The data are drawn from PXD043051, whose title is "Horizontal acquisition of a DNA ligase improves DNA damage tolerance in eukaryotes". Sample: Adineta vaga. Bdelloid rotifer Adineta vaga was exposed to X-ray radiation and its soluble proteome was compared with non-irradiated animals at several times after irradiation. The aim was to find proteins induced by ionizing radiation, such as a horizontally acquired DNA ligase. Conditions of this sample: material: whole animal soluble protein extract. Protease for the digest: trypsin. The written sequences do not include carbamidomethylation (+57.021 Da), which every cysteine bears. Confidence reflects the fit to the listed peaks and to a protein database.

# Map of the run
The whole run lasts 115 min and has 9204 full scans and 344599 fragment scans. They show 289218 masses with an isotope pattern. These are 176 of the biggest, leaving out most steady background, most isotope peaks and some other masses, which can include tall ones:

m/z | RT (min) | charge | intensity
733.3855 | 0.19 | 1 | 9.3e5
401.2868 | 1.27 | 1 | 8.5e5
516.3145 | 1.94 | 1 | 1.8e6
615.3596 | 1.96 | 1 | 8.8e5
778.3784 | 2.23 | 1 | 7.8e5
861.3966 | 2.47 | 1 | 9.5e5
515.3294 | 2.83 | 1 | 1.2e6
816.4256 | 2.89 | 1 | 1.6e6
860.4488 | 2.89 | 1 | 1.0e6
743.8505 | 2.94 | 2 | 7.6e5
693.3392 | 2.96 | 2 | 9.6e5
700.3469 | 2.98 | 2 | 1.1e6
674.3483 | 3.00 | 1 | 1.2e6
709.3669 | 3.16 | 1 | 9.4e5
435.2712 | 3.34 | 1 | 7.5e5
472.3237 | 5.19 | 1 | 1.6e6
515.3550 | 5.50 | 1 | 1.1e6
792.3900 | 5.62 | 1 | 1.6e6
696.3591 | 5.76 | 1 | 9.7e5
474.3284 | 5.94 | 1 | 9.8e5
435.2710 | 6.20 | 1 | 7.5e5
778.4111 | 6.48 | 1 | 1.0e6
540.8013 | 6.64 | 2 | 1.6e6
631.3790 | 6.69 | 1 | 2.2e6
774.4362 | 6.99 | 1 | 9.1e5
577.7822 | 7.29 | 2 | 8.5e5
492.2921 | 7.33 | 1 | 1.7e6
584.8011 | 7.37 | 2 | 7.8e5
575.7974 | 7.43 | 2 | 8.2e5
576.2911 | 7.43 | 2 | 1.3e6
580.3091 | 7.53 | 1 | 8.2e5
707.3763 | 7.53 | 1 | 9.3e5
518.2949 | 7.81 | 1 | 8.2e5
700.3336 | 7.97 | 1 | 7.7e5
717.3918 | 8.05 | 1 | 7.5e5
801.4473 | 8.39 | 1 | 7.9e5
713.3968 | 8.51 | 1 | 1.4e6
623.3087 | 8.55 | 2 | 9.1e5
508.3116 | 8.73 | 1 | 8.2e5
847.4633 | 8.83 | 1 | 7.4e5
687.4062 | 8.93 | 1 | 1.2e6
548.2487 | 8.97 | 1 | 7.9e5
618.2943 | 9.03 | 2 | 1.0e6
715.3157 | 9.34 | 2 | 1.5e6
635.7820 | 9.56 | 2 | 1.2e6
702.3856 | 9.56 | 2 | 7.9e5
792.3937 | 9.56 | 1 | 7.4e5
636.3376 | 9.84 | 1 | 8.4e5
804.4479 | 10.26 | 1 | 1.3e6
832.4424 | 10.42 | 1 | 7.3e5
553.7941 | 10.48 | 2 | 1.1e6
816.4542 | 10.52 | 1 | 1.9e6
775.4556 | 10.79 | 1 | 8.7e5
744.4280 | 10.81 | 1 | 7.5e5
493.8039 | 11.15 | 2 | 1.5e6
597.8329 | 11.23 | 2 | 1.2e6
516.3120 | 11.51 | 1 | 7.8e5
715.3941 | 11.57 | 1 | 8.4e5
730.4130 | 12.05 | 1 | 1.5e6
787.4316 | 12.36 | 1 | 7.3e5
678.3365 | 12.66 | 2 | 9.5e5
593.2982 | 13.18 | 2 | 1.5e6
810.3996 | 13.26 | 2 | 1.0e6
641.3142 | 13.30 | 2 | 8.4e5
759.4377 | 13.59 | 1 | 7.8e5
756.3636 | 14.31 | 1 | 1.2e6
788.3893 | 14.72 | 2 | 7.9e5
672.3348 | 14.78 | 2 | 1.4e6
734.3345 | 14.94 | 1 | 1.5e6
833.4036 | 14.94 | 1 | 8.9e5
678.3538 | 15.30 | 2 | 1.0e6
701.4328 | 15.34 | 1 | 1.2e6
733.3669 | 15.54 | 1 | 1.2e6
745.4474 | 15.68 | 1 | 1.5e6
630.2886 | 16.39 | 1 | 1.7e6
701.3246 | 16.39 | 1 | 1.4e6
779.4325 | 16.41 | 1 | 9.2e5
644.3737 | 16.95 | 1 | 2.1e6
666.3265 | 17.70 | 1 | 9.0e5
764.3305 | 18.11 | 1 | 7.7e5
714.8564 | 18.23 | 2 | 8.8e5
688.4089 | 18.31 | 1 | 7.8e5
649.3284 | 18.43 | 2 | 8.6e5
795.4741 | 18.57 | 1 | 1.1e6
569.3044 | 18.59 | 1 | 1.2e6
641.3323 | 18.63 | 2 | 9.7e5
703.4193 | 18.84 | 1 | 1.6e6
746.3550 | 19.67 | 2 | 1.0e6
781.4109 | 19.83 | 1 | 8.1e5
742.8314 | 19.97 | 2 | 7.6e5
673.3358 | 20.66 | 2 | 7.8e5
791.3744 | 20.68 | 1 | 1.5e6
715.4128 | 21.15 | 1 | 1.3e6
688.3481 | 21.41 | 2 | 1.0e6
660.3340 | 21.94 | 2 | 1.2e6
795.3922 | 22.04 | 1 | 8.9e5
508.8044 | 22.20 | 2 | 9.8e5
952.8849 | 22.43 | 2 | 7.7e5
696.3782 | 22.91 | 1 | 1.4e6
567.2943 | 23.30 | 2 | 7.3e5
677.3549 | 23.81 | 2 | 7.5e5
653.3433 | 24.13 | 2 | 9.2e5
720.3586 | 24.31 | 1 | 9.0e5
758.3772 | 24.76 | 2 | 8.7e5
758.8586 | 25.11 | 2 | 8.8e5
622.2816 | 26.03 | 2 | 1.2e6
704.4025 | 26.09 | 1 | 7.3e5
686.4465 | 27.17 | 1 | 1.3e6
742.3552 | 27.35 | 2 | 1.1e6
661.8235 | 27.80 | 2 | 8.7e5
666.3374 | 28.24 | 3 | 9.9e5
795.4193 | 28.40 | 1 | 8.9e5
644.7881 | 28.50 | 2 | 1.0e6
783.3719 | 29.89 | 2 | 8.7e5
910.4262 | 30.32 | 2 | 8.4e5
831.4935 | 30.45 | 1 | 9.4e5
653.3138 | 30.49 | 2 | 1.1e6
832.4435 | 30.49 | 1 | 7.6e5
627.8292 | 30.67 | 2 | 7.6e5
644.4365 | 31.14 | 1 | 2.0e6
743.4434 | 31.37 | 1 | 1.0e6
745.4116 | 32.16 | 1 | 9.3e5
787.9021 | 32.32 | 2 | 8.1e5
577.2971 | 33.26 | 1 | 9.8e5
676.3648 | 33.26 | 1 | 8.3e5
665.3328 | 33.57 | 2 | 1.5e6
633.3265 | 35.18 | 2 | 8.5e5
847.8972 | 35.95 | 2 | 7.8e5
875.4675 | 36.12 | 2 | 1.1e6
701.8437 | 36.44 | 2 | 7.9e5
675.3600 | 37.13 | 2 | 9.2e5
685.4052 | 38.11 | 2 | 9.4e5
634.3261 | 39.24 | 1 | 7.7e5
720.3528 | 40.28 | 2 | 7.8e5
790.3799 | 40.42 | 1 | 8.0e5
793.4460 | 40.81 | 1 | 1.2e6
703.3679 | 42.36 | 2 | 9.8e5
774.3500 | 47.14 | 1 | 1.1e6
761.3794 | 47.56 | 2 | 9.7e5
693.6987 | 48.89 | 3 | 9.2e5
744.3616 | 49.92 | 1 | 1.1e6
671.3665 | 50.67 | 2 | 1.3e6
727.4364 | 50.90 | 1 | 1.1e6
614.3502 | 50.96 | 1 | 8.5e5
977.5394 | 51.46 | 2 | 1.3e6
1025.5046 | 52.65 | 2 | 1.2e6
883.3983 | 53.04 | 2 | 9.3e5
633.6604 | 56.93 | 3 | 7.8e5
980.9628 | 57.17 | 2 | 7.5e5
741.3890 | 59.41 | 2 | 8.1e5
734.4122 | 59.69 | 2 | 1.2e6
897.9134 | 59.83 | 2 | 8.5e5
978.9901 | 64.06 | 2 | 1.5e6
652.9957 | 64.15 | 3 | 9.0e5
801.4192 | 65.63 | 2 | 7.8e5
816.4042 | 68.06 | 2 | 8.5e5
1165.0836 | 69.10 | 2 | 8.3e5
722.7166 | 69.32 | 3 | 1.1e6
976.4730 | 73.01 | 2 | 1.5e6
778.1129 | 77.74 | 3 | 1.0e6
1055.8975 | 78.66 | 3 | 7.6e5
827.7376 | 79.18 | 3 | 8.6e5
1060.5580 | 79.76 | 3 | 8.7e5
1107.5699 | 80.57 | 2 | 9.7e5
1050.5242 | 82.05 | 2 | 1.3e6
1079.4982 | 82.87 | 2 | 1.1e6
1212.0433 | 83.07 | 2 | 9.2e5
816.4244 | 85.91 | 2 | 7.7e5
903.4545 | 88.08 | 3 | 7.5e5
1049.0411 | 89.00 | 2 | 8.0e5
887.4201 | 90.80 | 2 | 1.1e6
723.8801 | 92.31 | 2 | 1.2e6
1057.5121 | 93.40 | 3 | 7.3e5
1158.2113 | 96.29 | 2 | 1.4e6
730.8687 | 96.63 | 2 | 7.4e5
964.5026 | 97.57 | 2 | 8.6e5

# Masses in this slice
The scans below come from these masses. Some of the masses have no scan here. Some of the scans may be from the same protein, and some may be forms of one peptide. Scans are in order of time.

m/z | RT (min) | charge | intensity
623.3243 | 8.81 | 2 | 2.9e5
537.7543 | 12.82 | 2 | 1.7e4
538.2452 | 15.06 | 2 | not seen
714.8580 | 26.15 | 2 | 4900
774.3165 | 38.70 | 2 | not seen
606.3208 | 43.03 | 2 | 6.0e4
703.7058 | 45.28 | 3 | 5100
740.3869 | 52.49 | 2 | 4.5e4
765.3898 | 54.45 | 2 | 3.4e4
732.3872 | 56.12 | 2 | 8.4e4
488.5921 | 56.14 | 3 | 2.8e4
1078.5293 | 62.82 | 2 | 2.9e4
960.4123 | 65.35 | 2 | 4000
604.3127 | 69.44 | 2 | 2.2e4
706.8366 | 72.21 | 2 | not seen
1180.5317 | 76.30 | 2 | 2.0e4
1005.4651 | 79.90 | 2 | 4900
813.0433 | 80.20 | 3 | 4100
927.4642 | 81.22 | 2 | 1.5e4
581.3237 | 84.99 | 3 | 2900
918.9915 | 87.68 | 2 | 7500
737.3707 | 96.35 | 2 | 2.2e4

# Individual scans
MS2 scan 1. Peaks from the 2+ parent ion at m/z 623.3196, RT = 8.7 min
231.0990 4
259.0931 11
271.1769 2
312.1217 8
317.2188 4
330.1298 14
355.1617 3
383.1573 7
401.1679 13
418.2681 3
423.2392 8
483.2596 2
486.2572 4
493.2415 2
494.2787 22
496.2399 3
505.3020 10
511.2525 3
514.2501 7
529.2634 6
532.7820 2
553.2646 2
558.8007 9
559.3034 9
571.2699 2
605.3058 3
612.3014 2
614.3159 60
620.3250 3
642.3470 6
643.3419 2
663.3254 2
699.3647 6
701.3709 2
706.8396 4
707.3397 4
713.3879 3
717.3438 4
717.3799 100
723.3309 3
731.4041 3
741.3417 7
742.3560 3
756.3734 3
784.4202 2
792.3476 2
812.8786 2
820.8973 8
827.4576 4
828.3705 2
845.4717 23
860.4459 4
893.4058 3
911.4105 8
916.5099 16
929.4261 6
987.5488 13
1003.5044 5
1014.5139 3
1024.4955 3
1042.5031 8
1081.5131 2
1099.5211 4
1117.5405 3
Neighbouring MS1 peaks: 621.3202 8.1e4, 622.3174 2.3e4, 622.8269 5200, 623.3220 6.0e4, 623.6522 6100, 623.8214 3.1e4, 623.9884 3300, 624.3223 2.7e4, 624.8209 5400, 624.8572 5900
Rank 1: no reliable match

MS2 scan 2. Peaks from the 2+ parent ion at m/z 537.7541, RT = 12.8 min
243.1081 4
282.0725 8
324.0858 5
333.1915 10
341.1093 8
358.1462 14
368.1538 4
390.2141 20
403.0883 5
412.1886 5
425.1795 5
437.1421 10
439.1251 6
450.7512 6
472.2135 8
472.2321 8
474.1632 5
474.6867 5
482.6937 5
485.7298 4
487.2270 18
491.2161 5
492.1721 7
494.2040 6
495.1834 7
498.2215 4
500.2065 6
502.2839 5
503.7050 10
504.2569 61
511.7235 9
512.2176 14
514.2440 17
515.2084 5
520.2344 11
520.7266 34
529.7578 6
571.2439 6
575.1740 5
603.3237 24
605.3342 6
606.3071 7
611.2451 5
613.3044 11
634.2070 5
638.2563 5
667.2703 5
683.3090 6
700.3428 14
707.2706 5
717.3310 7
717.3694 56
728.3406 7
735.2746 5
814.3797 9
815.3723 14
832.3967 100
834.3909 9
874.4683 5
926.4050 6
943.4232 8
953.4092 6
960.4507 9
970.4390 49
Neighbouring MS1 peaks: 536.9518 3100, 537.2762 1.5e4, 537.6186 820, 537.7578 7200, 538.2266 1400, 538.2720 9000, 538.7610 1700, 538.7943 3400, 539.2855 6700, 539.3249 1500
Rank 1: NQDNVNGWK
Probability correct: 99%
Peak annotations: b2 243.1081 | y2 333.1915 | b3-NH3 341.1093 | y3 390.2141 | y8-NH3++ 472.2135 | y4-NH3 487.2270 | y4 504.2569 | b5 571.2439 | y5 603.3237 | b6-H2O 667.2703 | y6-NH3 700.3428 | y6 717.3694 | y7-H2O 814.3797 | y7-NH3 815.3723 | y7 832.3967 | y8-NH3 943.4232 | y8 960.4507

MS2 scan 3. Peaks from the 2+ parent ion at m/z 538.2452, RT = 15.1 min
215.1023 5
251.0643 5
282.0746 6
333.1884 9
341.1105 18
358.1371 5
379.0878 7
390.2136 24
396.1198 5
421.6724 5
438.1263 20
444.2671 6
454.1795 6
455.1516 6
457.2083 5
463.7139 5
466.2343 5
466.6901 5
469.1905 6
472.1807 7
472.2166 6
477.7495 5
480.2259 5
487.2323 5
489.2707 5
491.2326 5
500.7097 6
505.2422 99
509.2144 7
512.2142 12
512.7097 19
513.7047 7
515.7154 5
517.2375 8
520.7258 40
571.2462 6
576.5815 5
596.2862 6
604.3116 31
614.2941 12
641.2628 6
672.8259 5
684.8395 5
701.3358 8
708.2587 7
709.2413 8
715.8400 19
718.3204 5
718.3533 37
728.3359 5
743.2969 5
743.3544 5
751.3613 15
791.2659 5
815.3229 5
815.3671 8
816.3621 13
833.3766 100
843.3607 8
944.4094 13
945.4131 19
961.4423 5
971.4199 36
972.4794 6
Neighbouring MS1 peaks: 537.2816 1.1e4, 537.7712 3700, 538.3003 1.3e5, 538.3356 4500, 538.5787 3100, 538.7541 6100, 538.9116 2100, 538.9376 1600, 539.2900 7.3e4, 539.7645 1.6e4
Relative to scan 2, this peptide measures about 0.98 Da heavier. Recurring here: that scan's b5, y2 and y3. Moved by the same mass: scan 2's y4 to 505.2422, y5 to 604.3116, y6 to 718.3533, y7 to 833.3766, y8 to 961.4423.
Rank 1: NQDNVN[Deamidated]GWK
Probability correct: 99%
Peak annotations: int(VN[Deamidated]) 215.1023 | y2 333.1884 | b3-NH3 341.1105 | b3 358.1371 | y3 390.2136 | b4-NH3 455.1516 | int(QDNV) 457.2083 | b4 472.1807 | y8-H2O++ 472.2166 | y4-H2O 487.2323 | y4 505.2422 | b5 571.2462 | y5 604.3116 | y6-NH3 701.3358 | y6 718.3533 | b7 743.2969 | y7-H2O 815.3671 | y7-NH3 816.3621 | y7 833.3766 | y8-NH3 944.4094 | y8 961.4423

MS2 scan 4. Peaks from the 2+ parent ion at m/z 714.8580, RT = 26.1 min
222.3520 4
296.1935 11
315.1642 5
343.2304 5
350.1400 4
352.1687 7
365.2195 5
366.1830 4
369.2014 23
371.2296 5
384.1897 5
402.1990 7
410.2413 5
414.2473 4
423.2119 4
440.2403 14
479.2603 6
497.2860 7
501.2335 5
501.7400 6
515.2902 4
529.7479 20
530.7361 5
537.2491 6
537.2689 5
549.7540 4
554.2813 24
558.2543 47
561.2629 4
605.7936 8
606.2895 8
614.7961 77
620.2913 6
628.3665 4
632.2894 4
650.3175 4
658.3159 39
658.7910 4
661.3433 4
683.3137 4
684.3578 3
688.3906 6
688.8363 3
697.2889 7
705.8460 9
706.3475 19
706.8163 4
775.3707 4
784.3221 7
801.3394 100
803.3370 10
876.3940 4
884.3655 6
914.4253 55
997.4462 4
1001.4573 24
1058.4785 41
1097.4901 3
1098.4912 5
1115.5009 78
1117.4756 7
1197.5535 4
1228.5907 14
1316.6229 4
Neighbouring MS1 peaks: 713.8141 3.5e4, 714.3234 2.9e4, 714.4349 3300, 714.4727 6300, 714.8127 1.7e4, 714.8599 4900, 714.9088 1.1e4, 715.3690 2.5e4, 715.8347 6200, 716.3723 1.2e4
Rank 1: LSIGGSLSCNAHGR
Probability correct: 99%
Peak annotations: b3-H2O 296.1935 | int(SIGG) 315.1642 | y3-NH3 352.1687 | y3 369.2014 | b4 371.2296 | b5-H2O 410.2413 | y4-NH3 423.2119 | y4 440.2403 | y9++ 501.2335 | y9++ 13C 501.7400 | b6 515.2902 | y10++ 529.7479 | y5-NH3 537.2491 | y5 554.2813 | y11++ 558.2543 | y12-H2O++ 605.7936 | y12-NH3++ 606.2895 | y12++ 614.7961 | b7 628.3665 | y13++ 658.3159 | y6-NH3 697.2889 | parent-H2O++ 705.8460 | parent-NH3++ 706.3475 | y7-NH3 784.3221 | y7 801.3394 | y8 914.4253 | y9 1001.4573 | y10 1058.4785 | y11-H2O 1097.4901 | y11-NH3 1098.4912 | y11 1115.5009 | b12 1197.5535 | y12 1228.5907

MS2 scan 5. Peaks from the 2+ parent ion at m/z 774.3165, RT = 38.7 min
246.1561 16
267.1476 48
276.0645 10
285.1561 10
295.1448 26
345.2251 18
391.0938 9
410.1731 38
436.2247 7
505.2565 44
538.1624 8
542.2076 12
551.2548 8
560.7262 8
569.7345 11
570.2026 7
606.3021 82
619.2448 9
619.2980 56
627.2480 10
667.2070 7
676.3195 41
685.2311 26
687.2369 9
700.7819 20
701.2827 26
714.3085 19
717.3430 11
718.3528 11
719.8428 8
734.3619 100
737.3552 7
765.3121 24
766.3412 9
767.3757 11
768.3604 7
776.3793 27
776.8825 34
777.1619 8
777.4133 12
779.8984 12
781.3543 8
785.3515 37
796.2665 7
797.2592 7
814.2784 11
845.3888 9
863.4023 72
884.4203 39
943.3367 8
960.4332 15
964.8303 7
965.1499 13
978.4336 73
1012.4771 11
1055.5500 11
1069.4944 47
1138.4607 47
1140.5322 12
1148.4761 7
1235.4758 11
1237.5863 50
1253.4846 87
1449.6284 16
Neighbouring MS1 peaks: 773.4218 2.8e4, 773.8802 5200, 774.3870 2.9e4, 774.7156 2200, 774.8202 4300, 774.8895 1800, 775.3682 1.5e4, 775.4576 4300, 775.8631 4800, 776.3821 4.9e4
Rank 1: FFDCDEQTCVAR
Probability correct: 99%
Peak annotations: y2 246.1561 | a2 267.1476 | int(DC) 276.0645 | b2 295.1448 | y3 345.2251 | int(DCD) 391.0938 | b3 410.1731 | y4 505.2565 | int(FDCD) 538.1624 | a4 542.2076 | y9-H2O++ 560.7262 | y9++ 569.7345 | b4 570.2026 | y5 606.3021 | y10++ 627.2480 | b5 685.2311 | y11++ 700.7819 | y11++ 13C 701.2827 | y6-NH3 717.3430 | y6 734.3619 | parent-H2O++ 765.3121 | b6-H2O 796.2665 | b6 814.2784 | y7-H2O 845.3888 | y7 863.4023 | y8 978.4336 | y9 1138.4607 | y10-H2O 1235.4758 | y10 1253.4846

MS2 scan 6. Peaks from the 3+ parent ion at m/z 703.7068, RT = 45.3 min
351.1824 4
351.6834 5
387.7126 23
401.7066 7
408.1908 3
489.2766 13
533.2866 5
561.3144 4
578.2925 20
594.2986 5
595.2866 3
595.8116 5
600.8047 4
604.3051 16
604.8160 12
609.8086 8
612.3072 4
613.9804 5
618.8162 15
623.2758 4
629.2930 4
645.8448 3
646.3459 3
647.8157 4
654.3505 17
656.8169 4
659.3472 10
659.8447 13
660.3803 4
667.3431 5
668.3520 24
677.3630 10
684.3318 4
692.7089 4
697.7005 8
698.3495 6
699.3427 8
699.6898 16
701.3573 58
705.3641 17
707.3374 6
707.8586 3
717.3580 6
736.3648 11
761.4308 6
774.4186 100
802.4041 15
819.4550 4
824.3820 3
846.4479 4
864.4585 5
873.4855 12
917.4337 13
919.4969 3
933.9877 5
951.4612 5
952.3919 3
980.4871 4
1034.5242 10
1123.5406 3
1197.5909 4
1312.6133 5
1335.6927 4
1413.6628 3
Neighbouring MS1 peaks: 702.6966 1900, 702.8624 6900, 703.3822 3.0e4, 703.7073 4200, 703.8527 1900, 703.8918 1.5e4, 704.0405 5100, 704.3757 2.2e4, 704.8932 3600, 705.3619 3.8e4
Rank 1: EINEHIKN[Deamidated]GSIVPVAVTCK
Probability correct: 95%
Peak annotations: y7++ 387.7126 | y3 408.1908 | y5 578.2925 | a5 595.2866 | b11-H2O++ 609.8086 | b11++ 618.8162 | b5 623.2758 | y6-H2O 659.3472 | b12-NH3++ 659.8447 | b12++ 668.3520 | y6 677.3630 | parent-H2O+++ 697.7005 | b6 736.3648 | y7 774.4186 | b7-H2O 846.4479 | b7 864.4585 | y8 873.4855 | y17++ 933.9877 | b10 1123.5406 | b12 1335.6927

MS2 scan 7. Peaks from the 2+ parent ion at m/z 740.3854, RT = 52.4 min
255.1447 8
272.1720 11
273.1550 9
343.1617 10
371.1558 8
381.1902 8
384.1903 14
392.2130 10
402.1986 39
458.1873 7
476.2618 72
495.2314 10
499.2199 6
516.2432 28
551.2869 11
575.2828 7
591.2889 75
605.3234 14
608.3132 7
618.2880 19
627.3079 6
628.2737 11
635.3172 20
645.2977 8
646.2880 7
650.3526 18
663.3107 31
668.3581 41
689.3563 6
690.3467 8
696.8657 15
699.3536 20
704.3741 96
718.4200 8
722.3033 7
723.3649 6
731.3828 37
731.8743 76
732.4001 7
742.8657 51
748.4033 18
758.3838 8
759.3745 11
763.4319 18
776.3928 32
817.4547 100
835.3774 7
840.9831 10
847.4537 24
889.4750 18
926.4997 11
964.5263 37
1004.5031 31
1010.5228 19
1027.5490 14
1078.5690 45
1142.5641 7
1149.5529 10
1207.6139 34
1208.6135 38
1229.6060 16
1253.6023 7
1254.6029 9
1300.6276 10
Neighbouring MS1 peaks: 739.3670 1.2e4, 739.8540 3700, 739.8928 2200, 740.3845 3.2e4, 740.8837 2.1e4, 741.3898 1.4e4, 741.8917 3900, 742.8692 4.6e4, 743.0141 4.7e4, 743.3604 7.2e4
Rank 1: SGKENFLIDGFPR
Probability correct: 99%
Peak annotations: b3-H2O 255.1447 | y2 272.1720 | b3 273.1550 | b4-H2O 384.1903 | b4 402.1986 | y4 476.2618 | b5-NH3 499.2199 | b5 516.2432 | y5 591.2889 | a6 635.3172 | b6-H2O 645.2977 | b6-NH3 646.2880 | b6 663.3107 | y11++ 668.3581 | y12++ 696.8657 | y6 704.3741 | parent-H2O++ 731.3828 | parent-NH3++ 731.8743 | a7 748.4033 | b7-H2O 758.3838 | b7-NH3 759.3745 | b7 776.3928 | y7 817.4547 | b8 889.4750 | y8 964.5263 | b9 1004.5031 | y9 1078.5690 | y10 1207.6139 | y10 13C 1208.6135

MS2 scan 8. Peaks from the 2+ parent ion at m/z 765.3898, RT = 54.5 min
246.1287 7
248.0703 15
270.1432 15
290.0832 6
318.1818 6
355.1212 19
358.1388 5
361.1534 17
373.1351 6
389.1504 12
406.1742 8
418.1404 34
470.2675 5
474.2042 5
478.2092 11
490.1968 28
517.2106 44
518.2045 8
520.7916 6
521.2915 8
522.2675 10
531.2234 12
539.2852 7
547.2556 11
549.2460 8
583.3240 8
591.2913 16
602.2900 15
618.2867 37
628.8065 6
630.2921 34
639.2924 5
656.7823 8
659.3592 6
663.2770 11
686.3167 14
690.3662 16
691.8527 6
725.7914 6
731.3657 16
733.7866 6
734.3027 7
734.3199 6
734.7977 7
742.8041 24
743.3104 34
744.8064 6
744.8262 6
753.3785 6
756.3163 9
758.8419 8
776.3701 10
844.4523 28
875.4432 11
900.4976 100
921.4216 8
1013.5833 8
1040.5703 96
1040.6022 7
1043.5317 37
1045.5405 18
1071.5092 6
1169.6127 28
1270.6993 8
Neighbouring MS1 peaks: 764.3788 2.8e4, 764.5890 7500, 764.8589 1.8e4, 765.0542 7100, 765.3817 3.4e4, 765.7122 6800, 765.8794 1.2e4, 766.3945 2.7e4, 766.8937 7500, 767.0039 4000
Rank 1: SCIEPVLLAEQDR
Probability correct: 99%
Peak annotations: b2 248.0703 | b3 361.1534 | int(EQD) 373.1351 | b4 490.1968 | y9++ 520.7916 | y4 547.2556 | y5 618.2867 | b6 686.3167 | y6 731.3657 | y7 844.4523 | y9 1040.5703 | y10 1169.6127

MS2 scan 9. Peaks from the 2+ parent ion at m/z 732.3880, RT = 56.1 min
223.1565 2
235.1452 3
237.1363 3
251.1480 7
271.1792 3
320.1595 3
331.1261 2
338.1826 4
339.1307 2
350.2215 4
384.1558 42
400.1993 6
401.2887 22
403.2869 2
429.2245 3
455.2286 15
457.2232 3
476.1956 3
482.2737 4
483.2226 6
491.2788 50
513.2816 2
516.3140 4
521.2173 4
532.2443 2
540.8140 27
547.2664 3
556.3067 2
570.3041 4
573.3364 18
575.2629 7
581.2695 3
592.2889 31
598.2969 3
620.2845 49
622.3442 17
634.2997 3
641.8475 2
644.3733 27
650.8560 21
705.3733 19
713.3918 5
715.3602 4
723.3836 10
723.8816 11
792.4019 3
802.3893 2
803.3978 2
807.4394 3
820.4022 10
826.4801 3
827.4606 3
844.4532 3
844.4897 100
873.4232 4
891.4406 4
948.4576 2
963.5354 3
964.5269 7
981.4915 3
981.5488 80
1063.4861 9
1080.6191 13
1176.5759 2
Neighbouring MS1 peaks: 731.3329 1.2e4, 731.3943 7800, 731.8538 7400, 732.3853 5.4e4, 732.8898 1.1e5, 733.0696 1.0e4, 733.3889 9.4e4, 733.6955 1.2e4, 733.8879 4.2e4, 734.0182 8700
Rank 1: YGYVHLSAGDLLR
Probability correct: 99%
Peak annotations: int(VH) 237.1363 | y2-NH3 271.1792 | int(GYV) 320.1595 | int(SAGD) 331.1261 | int(HLS) 338.1826 | int(VHL) 350.2215 | b3 384.1558 | int(YVH) 400.1993 | y3 401.2887 | a4 455.2286 | int(GYVH) 457.2232 | y9-H2O++ 482.2737 | b4 483.2226 | y9++ 491.2788 | int(YVHL) 513.2816 | y4 516.3140 | b10++ 532.2443 | y10++ 540.8140 | y5-NH3 556.3067 | y5 573.3364 | a5 592.2889 | b5 620.2845 | y11++ 622.3442 | y12-H2O++ 641.8475 | y6 644.3733 | y12++ 650.8560 | y7-H2O 713.3918 | b6-H2O 715.3602 | parent-H2O++ 723.3836 | parent-H2O++ 13C 723.8816 | a7 792.4019 | b7-H2O 802.3893 | b7 820.4022 | y8-H2O 826.4801 | y8-NH3 827.4606 | y8 844.4897 | b8-H2O 873.4232 | b8 891.4406 | b9 948.4576 | y9-H2O 963.5354 | y9-NH3 964.5269 | y9 981.5488 | b10 1063.4861 | y10 1080.6191 | b11 1176.5759

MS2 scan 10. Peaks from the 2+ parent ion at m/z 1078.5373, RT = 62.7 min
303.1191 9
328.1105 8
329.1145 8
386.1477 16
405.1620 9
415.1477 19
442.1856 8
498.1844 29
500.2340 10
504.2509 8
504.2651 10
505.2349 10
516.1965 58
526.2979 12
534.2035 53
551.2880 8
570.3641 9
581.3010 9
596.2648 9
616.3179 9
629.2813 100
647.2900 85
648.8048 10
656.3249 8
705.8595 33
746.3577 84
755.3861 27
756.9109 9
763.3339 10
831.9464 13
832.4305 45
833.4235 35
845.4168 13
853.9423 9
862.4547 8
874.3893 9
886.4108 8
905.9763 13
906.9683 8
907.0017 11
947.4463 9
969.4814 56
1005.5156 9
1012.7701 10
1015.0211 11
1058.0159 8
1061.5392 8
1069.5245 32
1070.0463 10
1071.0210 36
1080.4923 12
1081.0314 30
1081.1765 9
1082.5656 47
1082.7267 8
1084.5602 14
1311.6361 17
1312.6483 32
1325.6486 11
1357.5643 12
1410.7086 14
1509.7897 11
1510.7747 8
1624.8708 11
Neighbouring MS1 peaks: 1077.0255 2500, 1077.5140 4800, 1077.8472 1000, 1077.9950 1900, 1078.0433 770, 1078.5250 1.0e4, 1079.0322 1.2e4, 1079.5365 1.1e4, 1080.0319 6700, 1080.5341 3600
Rank 1: [Acetyl]-SSESTIVVNDIHSQLNNTR
Probability correct: 99%
Peak annotations: b3-H2O 328.1105 | int(SEST) 405.1620 | b4-H2O 415.1477 | y4 504.2509 | b5-H2O 516.1965 | b5 534.2035 | b6-H2O 629.2813 | b6 647.2900 | y11++ 656.3249 | y12++ 705.8595 | b7 746.3577 | y13++ 755.3861 | y7 832.4305 | b8 845.4168 | y15-NH3++ 853.9423 | y15++ 862.4547 | y16++ 905.9763 | y8 969.4814 | y18-NH3++ 1005.5156 | parent-H2O++ 1069.5245 | y9 1082.5656 | y11 1311.6361 | y12 1410.7086 | y13 1509.7897

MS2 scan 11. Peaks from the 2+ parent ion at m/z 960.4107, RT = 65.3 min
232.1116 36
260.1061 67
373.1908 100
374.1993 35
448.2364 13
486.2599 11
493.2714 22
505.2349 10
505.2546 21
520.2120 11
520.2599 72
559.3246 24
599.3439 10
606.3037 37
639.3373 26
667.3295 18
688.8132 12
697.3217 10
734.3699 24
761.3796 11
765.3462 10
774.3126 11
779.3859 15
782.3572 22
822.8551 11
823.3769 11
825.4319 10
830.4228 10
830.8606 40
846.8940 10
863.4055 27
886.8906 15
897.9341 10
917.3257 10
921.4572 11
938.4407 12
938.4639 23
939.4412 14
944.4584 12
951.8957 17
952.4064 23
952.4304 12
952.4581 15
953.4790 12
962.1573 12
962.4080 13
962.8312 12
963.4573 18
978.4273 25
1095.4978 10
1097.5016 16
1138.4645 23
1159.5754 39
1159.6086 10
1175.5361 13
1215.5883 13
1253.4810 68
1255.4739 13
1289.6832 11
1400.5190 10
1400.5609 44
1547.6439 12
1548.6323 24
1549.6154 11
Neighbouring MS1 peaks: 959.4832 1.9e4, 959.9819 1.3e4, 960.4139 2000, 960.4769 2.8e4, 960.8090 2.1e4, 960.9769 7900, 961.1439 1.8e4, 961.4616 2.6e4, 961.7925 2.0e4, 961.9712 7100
Compared with scan 5, this peptide measures about 372.19 Da heavier. Recurring here: that scan's y4, y5, y6, y7, y8, y9 and y10. Moved by the same mass: scan 5's b2 to 667.3295 (b5 here), b3 to 782.3572 (b6 here).
Rank 1: CVLFFDCDEQTCVAR
Probability correct: 99%
Peak annotations: a2 232.1116 | b2 260.1061 | b3 373.1908 | y4 505.2546 | b4 520.2599 | y5 606.3037 | a5 639.3373 | b5 667.3295 | y6 734.3699 | y12++ 774.3126 | b6 782.3572 | y13++ 830.8606 | y7 863.4055 | parent-NH3++ 951.8957 | y8 978.4273 | y9 1138.4645 | y10 1253.4810 | y11 1400.5609 | y12 1547.6439

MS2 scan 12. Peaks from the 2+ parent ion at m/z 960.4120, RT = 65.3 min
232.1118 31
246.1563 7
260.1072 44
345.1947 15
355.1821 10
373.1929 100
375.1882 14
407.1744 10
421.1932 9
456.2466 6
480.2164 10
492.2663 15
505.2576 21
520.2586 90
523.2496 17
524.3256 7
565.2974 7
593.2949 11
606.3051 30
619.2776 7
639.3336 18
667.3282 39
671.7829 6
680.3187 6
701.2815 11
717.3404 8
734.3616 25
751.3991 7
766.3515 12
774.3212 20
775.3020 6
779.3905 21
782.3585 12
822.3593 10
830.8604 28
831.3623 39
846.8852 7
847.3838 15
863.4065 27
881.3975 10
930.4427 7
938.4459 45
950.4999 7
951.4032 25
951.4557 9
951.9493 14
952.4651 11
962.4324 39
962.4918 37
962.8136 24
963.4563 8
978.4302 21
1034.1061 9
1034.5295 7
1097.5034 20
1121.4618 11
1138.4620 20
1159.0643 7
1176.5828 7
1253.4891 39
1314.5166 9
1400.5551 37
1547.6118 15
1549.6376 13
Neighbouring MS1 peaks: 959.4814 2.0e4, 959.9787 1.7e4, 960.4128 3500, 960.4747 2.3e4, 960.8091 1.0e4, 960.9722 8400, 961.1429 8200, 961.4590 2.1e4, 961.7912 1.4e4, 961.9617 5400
Same precursor as scan 11 and at about the same time. The peaks in common include scan 11's y7, y8, y9, y10, y11, y12, y12++ and y13++.
Rank 1: CVLFFDCDEQTCVAR
Probability correct: 99%
Peak annotations: a2 232.1118 | y2 246.1563 | b2 260.1072 | a3 345.1947 | b3-H2O 355.1821 | b3 373.1929 | a4 492.2663 | y4 505.2576 | b4 520.2586 | y5 606.3051 | a5 639.3336 | b5 667.3282 | y6-NH3 717.3404 | y6 734.3616 | y12++ 774.3212 | b6 782.3585 | y13++ 830.8604 | y13++ 13C 831.3623 | y7 863.4065 | parent-H2O++ 951.4032 | y8 978.4302 | y9 1138.4620 | y10 1253.4891 | b10 1314.5166 | y11 1400.5551 | y12 1547.6118

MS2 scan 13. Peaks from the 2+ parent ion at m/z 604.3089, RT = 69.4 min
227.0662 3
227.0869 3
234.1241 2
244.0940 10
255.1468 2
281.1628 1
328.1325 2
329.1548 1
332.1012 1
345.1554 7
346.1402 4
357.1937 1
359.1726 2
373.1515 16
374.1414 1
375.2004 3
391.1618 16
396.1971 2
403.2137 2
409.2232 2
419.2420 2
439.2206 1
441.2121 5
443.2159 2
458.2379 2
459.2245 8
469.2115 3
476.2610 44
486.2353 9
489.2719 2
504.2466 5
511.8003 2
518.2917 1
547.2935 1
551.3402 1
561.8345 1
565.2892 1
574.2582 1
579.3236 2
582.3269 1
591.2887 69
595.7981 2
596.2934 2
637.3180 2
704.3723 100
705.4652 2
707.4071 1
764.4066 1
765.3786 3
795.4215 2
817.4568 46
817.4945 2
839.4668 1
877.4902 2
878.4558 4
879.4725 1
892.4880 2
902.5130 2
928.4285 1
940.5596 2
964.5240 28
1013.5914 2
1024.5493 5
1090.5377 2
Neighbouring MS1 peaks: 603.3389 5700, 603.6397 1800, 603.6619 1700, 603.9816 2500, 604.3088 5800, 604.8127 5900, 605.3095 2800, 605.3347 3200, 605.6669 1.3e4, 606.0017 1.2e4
Compared with scan 7, this peptide measures about 272.15 Da lighter. The peaks in common include scan 7's y4, y5, y6, y7 and y8. Shifted by that mass: that scan's b5 to 244.0940 (b2 here), b6 to 391.1618 (b3 here), b7 to 504.2466 (b4 here).
Rank 1: ENFLIDGFPR
Probability correct: 99%
Peak annotations: b2-NH3 227.0662 | b2 244.0940 | y2-NH3 255.1468 | b3-H2O 373.1515 | int(NFL) 375.2004 | b3 391.1618 | y3 419.2420 | y4 476.2610 | b4-H2O 486.2353 | int(FLID) 489.2719 | b4 504.2466 | y5-NH3 574.2582 | y5 591.2887 | parent-NH3++ 595.7981 | y6 704.3723 | y7 817.4568 | y8 964.5240

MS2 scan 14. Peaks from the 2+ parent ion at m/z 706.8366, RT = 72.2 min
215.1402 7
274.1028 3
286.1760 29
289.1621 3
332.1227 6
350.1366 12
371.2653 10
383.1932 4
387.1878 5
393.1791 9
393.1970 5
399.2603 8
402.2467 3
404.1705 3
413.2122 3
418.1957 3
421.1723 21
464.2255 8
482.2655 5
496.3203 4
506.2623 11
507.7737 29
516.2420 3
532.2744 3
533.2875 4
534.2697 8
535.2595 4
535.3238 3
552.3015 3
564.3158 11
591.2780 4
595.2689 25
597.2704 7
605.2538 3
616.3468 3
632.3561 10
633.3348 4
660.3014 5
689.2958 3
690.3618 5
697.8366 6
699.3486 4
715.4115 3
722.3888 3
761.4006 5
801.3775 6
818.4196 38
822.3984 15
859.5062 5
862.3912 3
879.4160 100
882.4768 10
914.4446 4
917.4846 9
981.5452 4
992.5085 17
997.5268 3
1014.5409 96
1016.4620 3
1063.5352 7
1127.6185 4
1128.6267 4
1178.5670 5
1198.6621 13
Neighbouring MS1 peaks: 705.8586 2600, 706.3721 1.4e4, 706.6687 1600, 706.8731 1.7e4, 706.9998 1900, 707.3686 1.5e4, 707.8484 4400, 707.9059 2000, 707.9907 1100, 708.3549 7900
Rank 1: FSDAIGNIMASMR
Probability correct: 99%
Peak annotations: int(SDA) 274.1028 | b3-H2O 332.1227 | b3 350.1366 | int(SDAI) 387.1878 | a4 393.1791 | y3 393.1970 | b4 421.1723 | y4 464.2255 | b5-H2O 516.2420 | y10++ 532.2744 | b6 591.2780 | y5 595.2689 | parent-H2O++ 697.8366 | b8-NH3 801.3775 | b8 818.4196 | y7 822.3984 | y8-NH3 862.3912 | y8 879.4160 | y9 992.5085 | y10 1063.5352 | y11 1178.5670
Another precursor seems to contribute: TLALPVGEVMLNR, charge 2, m/z 706.90; its peaks: b2 215.1402 | b3 286.1760 | y2 289.1621 | b4 399.2603 | y3 402.2467 | y4 533.2875 | y5 632.3561 | y6 761.4006 | y8 917.4846 | y9 1014.5409 | y10 1127.6185 | y11 1198.6621

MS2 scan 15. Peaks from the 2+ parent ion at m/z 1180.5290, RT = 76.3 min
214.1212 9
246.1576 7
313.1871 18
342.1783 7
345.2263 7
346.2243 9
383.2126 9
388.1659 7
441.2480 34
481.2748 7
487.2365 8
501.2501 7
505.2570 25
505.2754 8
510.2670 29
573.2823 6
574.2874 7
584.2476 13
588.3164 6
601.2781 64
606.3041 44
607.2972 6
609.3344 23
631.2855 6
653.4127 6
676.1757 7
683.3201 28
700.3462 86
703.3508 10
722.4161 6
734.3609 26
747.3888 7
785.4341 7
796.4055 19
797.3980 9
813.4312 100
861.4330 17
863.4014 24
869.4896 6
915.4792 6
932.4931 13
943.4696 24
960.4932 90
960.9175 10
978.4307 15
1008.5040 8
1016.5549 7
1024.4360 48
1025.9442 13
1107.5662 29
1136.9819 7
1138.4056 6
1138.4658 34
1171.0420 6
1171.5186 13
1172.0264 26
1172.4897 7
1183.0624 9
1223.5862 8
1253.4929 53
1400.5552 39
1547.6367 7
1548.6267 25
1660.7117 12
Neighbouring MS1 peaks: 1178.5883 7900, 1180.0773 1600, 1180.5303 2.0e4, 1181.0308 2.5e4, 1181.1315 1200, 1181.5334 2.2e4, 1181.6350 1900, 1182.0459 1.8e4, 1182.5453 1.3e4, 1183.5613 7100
Against scan 12, this peptide measures about 440.23 Da heavier. Shared peaks include that scan's y5, y6, y7, y8, y9, y10, y11 and y12. Moved by the same mass: scan 12's b2 to 700.3462 (b6 here), b3 to 813.4312 (b7 here), b4 to 960.4932 (b8 here), b5 to 1107.5662 (b9 here).
Rank 1: VNVQCVLFFDCDEQTCVAR
Probability correct: 99%
Peak annotations: b2 214.1212 | y2 246.1576 | b3 313.1871 | int(NVQ) 342.1783 | y3 345.2263 | int(VQC) 388.1659 | b4 441.2480 | int(VQCV) 487.2365 | int(QCVL) 501.2501 | y4 505.2570 | a5 573.2823 | b5-NH3 584.2476 | b5 601.2781 | y5 606.3041 | b6-NH3 683.3201 | b6 700.3462 | y6 734.3609 | a7 785.4341 | b7-NH3 796.4055 | b7 813.4312 | y7 863.4014 | b8-NH3 943.4696 | b8 960.4932 | y8 978.4307 | y16++ 1024.4360 | b9 1107.5662 | y9 1138.4658 | parent-H2O++ 1171.5186 | parent-NH3++ 1172.0264 | y10 1253.4929 | y11 1400.5552 | y12 1547.6367 | y13 1660.7117

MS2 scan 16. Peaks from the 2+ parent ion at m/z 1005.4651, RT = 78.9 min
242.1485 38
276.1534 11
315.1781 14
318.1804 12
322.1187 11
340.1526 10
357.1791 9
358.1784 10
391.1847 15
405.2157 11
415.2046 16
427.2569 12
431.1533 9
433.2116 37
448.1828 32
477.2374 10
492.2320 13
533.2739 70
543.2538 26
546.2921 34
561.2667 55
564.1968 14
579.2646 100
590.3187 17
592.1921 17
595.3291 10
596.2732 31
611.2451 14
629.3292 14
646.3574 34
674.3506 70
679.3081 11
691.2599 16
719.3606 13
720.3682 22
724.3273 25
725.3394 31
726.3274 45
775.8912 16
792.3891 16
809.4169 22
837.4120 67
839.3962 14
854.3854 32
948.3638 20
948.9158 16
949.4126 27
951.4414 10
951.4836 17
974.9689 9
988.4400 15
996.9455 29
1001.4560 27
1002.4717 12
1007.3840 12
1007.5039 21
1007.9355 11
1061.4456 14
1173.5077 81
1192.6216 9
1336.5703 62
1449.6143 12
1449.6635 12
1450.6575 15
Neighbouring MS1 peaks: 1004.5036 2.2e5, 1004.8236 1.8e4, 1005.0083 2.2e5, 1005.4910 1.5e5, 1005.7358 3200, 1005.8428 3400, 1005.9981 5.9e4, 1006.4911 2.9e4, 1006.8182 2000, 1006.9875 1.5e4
Rank 1: IQDGFIYGDFQFSTDEK
Probability correct: 99%
Peak annotations: b2 242.1485 | y2 276.1534 | int(GFI) 318.1804 | b3-NH3 340.1526 | b3 357.1791 | y3 391.1847 | int(DGFI) 433.2116 | int(QDGF) 448.1828 | y4 492.2320 | a5 533.2739 | b5-H2O 543.2538 | b5 561.2667 | y5 579.2646 | a6 646.3574 | b6 674.3506 | y12++ 725.3394 | y6 726.3274 | a7 809.4169 | b7 837.4120 | y7 854.3854 | y16++ 948.9158 | y16++ 13C 949.4126 | parent-NH3++ 996.9455 | y8 1001.4560 | y10 1173.5077 | y11 1336.5703 | y12 1449.6635 | y12 13C 1450.6575
Another precursor seems to contribute: AELLYEGPQDDEAFLGIK, charge 2, m/z 1004.49; its peaks: b4 427.2569 | b5 590.3187 | b6 719.3606 | y9 1007.5039

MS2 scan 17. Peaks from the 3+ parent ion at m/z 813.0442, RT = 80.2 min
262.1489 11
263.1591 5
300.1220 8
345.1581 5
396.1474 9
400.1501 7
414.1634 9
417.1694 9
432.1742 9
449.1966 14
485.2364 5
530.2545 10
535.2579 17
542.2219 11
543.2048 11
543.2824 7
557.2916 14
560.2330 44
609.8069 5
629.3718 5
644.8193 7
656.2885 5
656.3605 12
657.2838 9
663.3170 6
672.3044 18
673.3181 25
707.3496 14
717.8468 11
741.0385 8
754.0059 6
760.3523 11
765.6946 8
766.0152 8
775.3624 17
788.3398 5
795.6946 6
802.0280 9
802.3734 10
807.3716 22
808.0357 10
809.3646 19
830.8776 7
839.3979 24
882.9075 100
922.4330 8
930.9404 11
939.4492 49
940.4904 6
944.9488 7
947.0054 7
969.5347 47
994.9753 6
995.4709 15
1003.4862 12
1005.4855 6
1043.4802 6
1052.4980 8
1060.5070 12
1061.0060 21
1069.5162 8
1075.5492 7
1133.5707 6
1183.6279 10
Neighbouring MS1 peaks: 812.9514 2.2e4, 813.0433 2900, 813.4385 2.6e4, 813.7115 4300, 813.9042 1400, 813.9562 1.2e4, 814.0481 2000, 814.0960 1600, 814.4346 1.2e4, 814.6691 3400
Rank 1: [Acetyl]-TSSNQLSQDFAFFIHHSADSR
Probability correct: 99%
Peak annotations: y2 262.1489 | b3-H2O 300.1220 | b4-H2O 414.1634 | int(SSNQ) 417.1694 | b4 432.1742 | y9++ 535.2579 | b5-H2O 542.2219 | b5-NH3 543.2048 | b5 560.2330 | b6-NH3 656.2885 | y6 672.3044 | b6 673.3181 | y12++ 717.8468 | b7 760.3523 | y13++ 775.3624 | parent-NH3+++ 807.3716 | y7 809.3646 | y14-NH3++ 830.8776 | y14++ 839.3979 | y15++ 882.9075 | y8 922.4330 | y16-NH3++ 930.9404 | y16++ 939.4492 | y17-NH3++ 994.9753 | b17++ 995.4709 | y17++ 1003.4862 | y9-NH3 1052.4980 | y18++ 1060.5070 | y18++ 13C 1061.0060 | y9 1069.5162
Another precursor seems to contribute: TGAIVDVPIGDELLGR, charge 2, m/z 812.95; its peaks: b6 557.2916 | b7 656.3605 | y9 969.5347 | y11 1183.6279

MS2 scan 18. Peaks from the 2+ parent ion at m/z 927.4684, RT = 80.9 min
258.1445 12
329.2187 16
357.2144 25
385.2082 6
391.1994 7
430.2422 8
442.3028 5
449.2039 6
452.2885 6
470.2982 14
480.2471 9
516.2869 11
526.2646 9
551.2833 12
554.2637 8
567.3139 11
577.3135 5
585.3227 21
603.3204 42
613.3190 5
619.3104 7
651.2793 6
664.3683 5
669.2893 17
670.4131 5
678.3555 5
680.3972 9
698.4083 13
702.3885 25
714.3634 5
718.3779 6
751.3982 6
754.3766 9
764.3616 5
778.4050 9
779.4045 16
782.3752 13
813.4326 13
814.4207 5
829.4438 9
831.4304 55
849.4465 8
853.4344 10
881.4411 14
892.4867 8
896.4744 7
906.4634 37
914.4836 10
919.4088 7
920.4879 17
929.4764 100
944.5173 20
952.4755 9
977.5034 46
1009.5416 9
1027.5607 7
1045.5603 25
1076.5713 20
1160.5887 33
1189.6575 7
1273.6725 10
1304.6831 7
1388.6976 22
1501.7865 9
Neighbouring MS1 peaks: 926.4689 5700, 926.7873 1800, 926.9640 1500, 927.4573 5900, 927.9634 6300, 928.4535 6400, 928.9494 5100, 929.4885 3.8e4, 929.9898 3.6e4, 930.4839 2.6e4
Rank 1: TCSICLNLLTTFPSAR
Probability correct: 90%
Peak annotations: y4 430.2422 | y5 577.3135 | y6 678.3555 | y7 779.4045 | y8 892.4867

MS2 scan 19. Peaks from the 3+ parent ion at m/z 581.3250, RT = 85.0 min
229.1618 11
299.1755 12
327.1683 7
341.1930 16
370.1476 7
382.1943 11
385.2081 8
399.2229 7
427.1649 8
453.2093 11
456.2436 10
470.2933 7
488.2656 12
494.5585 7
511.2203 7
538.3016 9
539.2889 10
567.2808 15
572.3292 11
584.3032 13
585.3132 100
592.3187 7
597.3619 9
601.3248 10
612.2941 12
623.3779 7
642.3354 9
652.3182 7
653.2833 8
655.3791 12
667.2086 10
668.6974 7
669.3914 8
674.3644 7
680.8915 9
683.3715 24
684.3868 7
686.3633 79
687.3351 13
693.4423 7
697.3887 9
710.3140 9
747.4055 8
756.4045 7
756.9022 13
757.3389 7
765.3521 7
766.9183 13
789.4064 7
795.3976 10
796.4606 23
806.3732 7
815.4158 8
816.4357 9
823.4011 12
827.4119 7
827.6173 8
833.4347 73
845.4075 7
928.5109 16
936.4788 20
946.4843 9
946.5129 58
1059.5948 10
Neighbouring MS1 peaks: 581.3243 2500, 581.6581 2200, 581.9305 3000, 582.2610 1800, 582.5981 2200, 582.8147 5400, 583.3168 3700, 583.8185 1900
Rank 1: VLGDLGQILFTPFHGK
Probability correct: 99%
Peak annotations: y3 341.1930 | b4 385.2081 | int(LGDL) 399.2229 | y4 488.2656 | y5 585.3132 | a7 655.3791 | b7 683.3715 | y6 686.3633 | y14-H2O++ 756.4045 | y14-NH3++ 756.9022 | b8 796.4606 | y7-H2O 815.4158 | y7 833.4347 | y8-H2O 928.5109 | y8 946.5129 | y9 1059.5948

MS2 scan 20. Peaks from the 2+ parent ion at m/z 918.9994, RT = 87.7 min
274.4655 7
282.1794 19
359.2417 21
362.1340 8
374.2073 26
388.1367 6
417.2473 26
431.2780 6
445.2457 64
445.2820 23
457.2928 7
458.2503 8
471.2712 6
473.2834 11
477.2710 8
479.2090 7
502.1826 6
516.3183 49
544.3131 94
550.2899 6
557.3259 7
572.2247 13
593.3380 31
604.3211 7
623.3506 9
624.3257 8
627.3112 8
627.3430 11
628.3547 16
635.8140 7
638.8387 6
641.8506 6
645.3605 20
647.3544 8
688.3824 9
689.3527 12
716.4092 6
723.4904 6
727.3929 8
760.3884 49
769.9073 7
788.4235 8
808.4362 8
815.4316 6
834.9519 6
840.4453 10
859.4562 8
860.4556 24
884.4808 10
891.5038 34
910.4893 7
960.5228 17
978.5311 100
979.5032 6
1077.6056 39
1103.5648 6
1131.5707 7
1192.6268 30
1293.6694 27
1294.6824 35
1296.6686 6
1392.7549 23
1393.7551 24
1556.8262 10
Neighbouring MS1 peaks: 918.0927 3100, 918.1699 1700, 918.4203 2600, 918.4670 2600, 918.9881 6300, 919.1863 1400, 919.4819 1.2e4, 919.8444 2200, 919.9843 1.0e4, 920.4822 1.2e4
Rank 1: none found

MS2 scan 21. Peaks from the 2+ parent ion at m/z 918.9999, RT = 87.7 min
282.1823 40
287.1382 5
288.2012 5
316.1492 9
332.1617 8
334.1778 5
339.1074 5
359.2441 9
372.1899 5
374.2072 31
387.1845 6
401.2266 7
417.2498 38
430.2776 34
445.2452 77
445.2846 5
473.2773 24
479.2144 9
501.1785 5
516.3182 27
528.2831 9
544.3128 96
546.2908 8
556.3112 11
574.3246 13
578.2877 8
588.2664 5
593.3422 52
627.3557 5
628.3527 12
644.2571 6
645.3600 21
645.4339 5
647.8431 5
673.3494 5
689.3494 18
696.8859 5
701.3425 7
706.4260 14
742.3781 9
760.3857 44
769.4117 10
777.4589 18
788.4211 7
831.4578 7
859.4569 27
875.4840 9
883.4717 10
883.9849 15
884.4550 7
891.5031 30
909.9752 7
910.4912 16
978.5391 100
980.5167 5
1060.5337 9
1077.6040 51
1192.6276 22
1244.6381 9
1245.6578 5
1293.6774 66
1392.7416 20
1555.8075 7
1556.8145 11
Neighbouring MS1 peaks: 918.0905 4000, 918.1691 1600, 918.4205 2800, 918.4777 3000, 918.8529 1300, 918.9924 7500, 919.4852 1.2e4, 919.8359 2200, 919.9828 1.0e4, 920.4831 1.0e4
Rank 1: none found

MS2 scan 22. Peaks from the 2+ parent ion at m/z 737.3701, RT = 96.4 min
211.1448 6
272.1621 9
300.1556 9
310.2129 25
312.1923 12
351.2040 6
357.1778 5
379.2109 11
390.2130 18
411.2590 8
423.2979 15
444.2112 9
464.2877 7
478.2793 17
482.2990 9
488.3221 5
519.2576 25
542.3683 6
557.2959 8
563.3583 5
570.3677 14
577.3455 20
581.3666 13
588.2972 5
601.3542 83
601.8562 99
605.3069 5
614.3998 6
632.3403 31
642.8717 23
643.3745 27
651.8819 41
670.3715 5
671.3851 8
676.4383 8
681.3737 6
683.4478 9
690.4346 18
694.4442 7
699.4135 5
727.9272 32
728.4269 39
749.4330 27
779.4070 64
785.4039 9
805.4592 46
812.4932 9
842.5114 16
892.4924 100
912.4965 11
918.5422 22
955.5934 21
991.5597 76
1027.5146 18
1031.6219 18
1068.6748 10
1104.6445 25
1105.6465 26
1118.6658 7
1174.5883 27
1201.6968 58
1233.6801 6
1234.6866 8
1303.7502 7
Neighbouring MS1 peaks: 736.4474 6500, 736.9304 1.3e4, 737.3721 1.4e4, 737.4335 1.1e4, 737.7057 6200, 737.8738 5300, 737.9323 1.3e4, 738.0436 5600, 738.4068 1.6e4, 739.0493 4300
Rank 1: DAIFDYFNSLIR
Probability correct: 90%
Peak annotations: a3 272.1621 | b3 300.1556 | y4 488.3221 | y6 749.4330 | y7 912.4965 | y8 1027.5146 | y9 1174.5883
Another precursor seems to contribute: TGTFILLDIVLNR, charge 2, m/z 737.93; its peaks: y5 614.3998 | y7 842.5114 | y8 955.5934 | y9 1068.6748

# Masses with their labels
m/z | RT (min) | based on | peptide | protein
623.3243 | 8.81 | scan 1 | unknown | -
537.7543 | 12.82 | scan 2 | NQDNVNGWK | Mitochondrial inner membrane protease subunit (A0A814VL70)
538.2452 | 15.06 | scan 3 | NQDNVN[Deamidated]GWK | Mitochondrial inner membrane protease subunit (A0A814VL70)
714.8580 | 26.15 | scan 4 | LSIGGSLSCNAHGR | FAD-binding PCMH-type domain-containing protein (A0A815JYK5)
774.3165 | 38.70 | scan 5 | FFDCDEQTCVAR | Mitochondrial inner membrane protease subunit (A0A814VL70)
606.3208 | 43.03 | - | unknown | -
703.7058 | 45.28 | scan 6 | EINEHIKN[Deamidated]GSIVPVAVTCK | Mitochondrial inner membrane protease subunit (A0A814VL70)
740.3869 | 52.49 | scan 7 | SGKENFLIDGFPR | Mitochondrial inner membrane protease subunit (A0A814VL70)
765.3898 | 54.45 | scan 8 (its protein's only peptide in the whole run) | SCIEPVLLAEQDR | NADH dehydrogenase [ubiquinone] 1 alpha subcomplex subunit 13 (A0A813MDQ5) (rests on one peptide)
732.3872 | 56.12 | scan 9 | YGYVHLSAGDLLR | Mitochondrial inner membrane protease subunit (A0A814VL70)
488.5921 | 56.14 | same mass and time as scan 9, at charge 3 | YGYVHLSAGDLLR | Mitochondrial inner membrane protease subunit (A0A814VL70)
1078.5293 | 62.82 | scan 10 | [Acetyl]-SSESTIVVNDIHSQLNNTR | FAD-binding PCMH-type domain-containing protein (A0A815JYK5)
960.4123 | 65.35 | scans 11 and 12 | CVLFFDCDEQTCVAR | Mitochondrial inner membrane protease subunit (A0A814VL70)
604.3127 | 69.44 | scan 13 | ENFLIDGFPR | Mitochondrial inner membrane protease subunit (A0A814VL70)
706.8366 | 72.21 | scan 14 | FSDAIGNIMASMR | NADH dehydrogenase [ubiquinone] 1 alpha subcomplex subunit 9, mitochondrial (A0A814BEA9)
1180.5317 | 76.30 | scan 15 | VNVQCVLFFDCDEQTCVAR | Mitochondrial inner membrane protease subunit (A0A814VL70)
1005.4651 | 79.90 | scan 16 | IQDGFIYGDFQFSTDEK | FAD-binding PCMH-type domain-containing protein (A0A815JYK5)
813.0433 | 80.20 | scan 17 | [Acetyl]-TSSNQLSQDFAFFIHHSADSR | Integrator complex subunit 5 C-terminal domain-containing protein (A0A813NYH7)
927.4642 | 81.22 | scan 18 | TCSICLNLLTTFPSAR | Integrator complex subunit 5 C-terminal domain-containing protein (A0A813NYH7)
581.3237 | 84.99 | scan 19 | VLGDLGQILFTPFHGK | NADH dehydrogenase [ubiquinone] 1 alpha subcomplex subunit 9, mitochondrial (A0A814BEA9)
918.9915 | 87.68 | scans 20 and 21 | unknown | -
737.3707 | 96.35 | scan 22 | DAIFDYFNSLIR | Integrator complex subunit 5 C-terminal domain-containing protein (A0A813NYH7)

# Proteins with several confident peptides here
- Scans 2, 3, 5, 6, 7, 9, 11, 12, 13 and 15: 8 peptides of Mitochondrial inner membrane protease subunit (XAT740_LOCUS23196, A0A814VL70, Adineta ricciae). These scans cover residues 514-526, 539-557, 566-587 and 594-612 of its 827 residues.
- Scans 4, 10 and 16: 3 peptides of FAD-binding PCMH-type domain-containing protein (IZO911_LOCUS38582, A0A815JYK5, Adineta steineri). These scans cover residues 2-20, 126-139 and 220-236 of its 489 residues.
- Scans 14 and 19: 2 peptides of NADH dehydrogenase [ubiquinone] 1 alpha subcomplex subunit 9, mitochondrial (EDS130_LOCUS15591, A0A814BEA9, Adineta ricciae). These scans cover residues 122-137 and 382-394 of its 428 residues.
- Scans 17, 18 and 22: 3 peptides of Integrator complex subunit 5 C-terminal domain-containing protein (EDS130_LOCUS11289, A0A813NYH7, Adineta ricciae). These scans cover residues 2-22 and 33-60 of its 883 residues.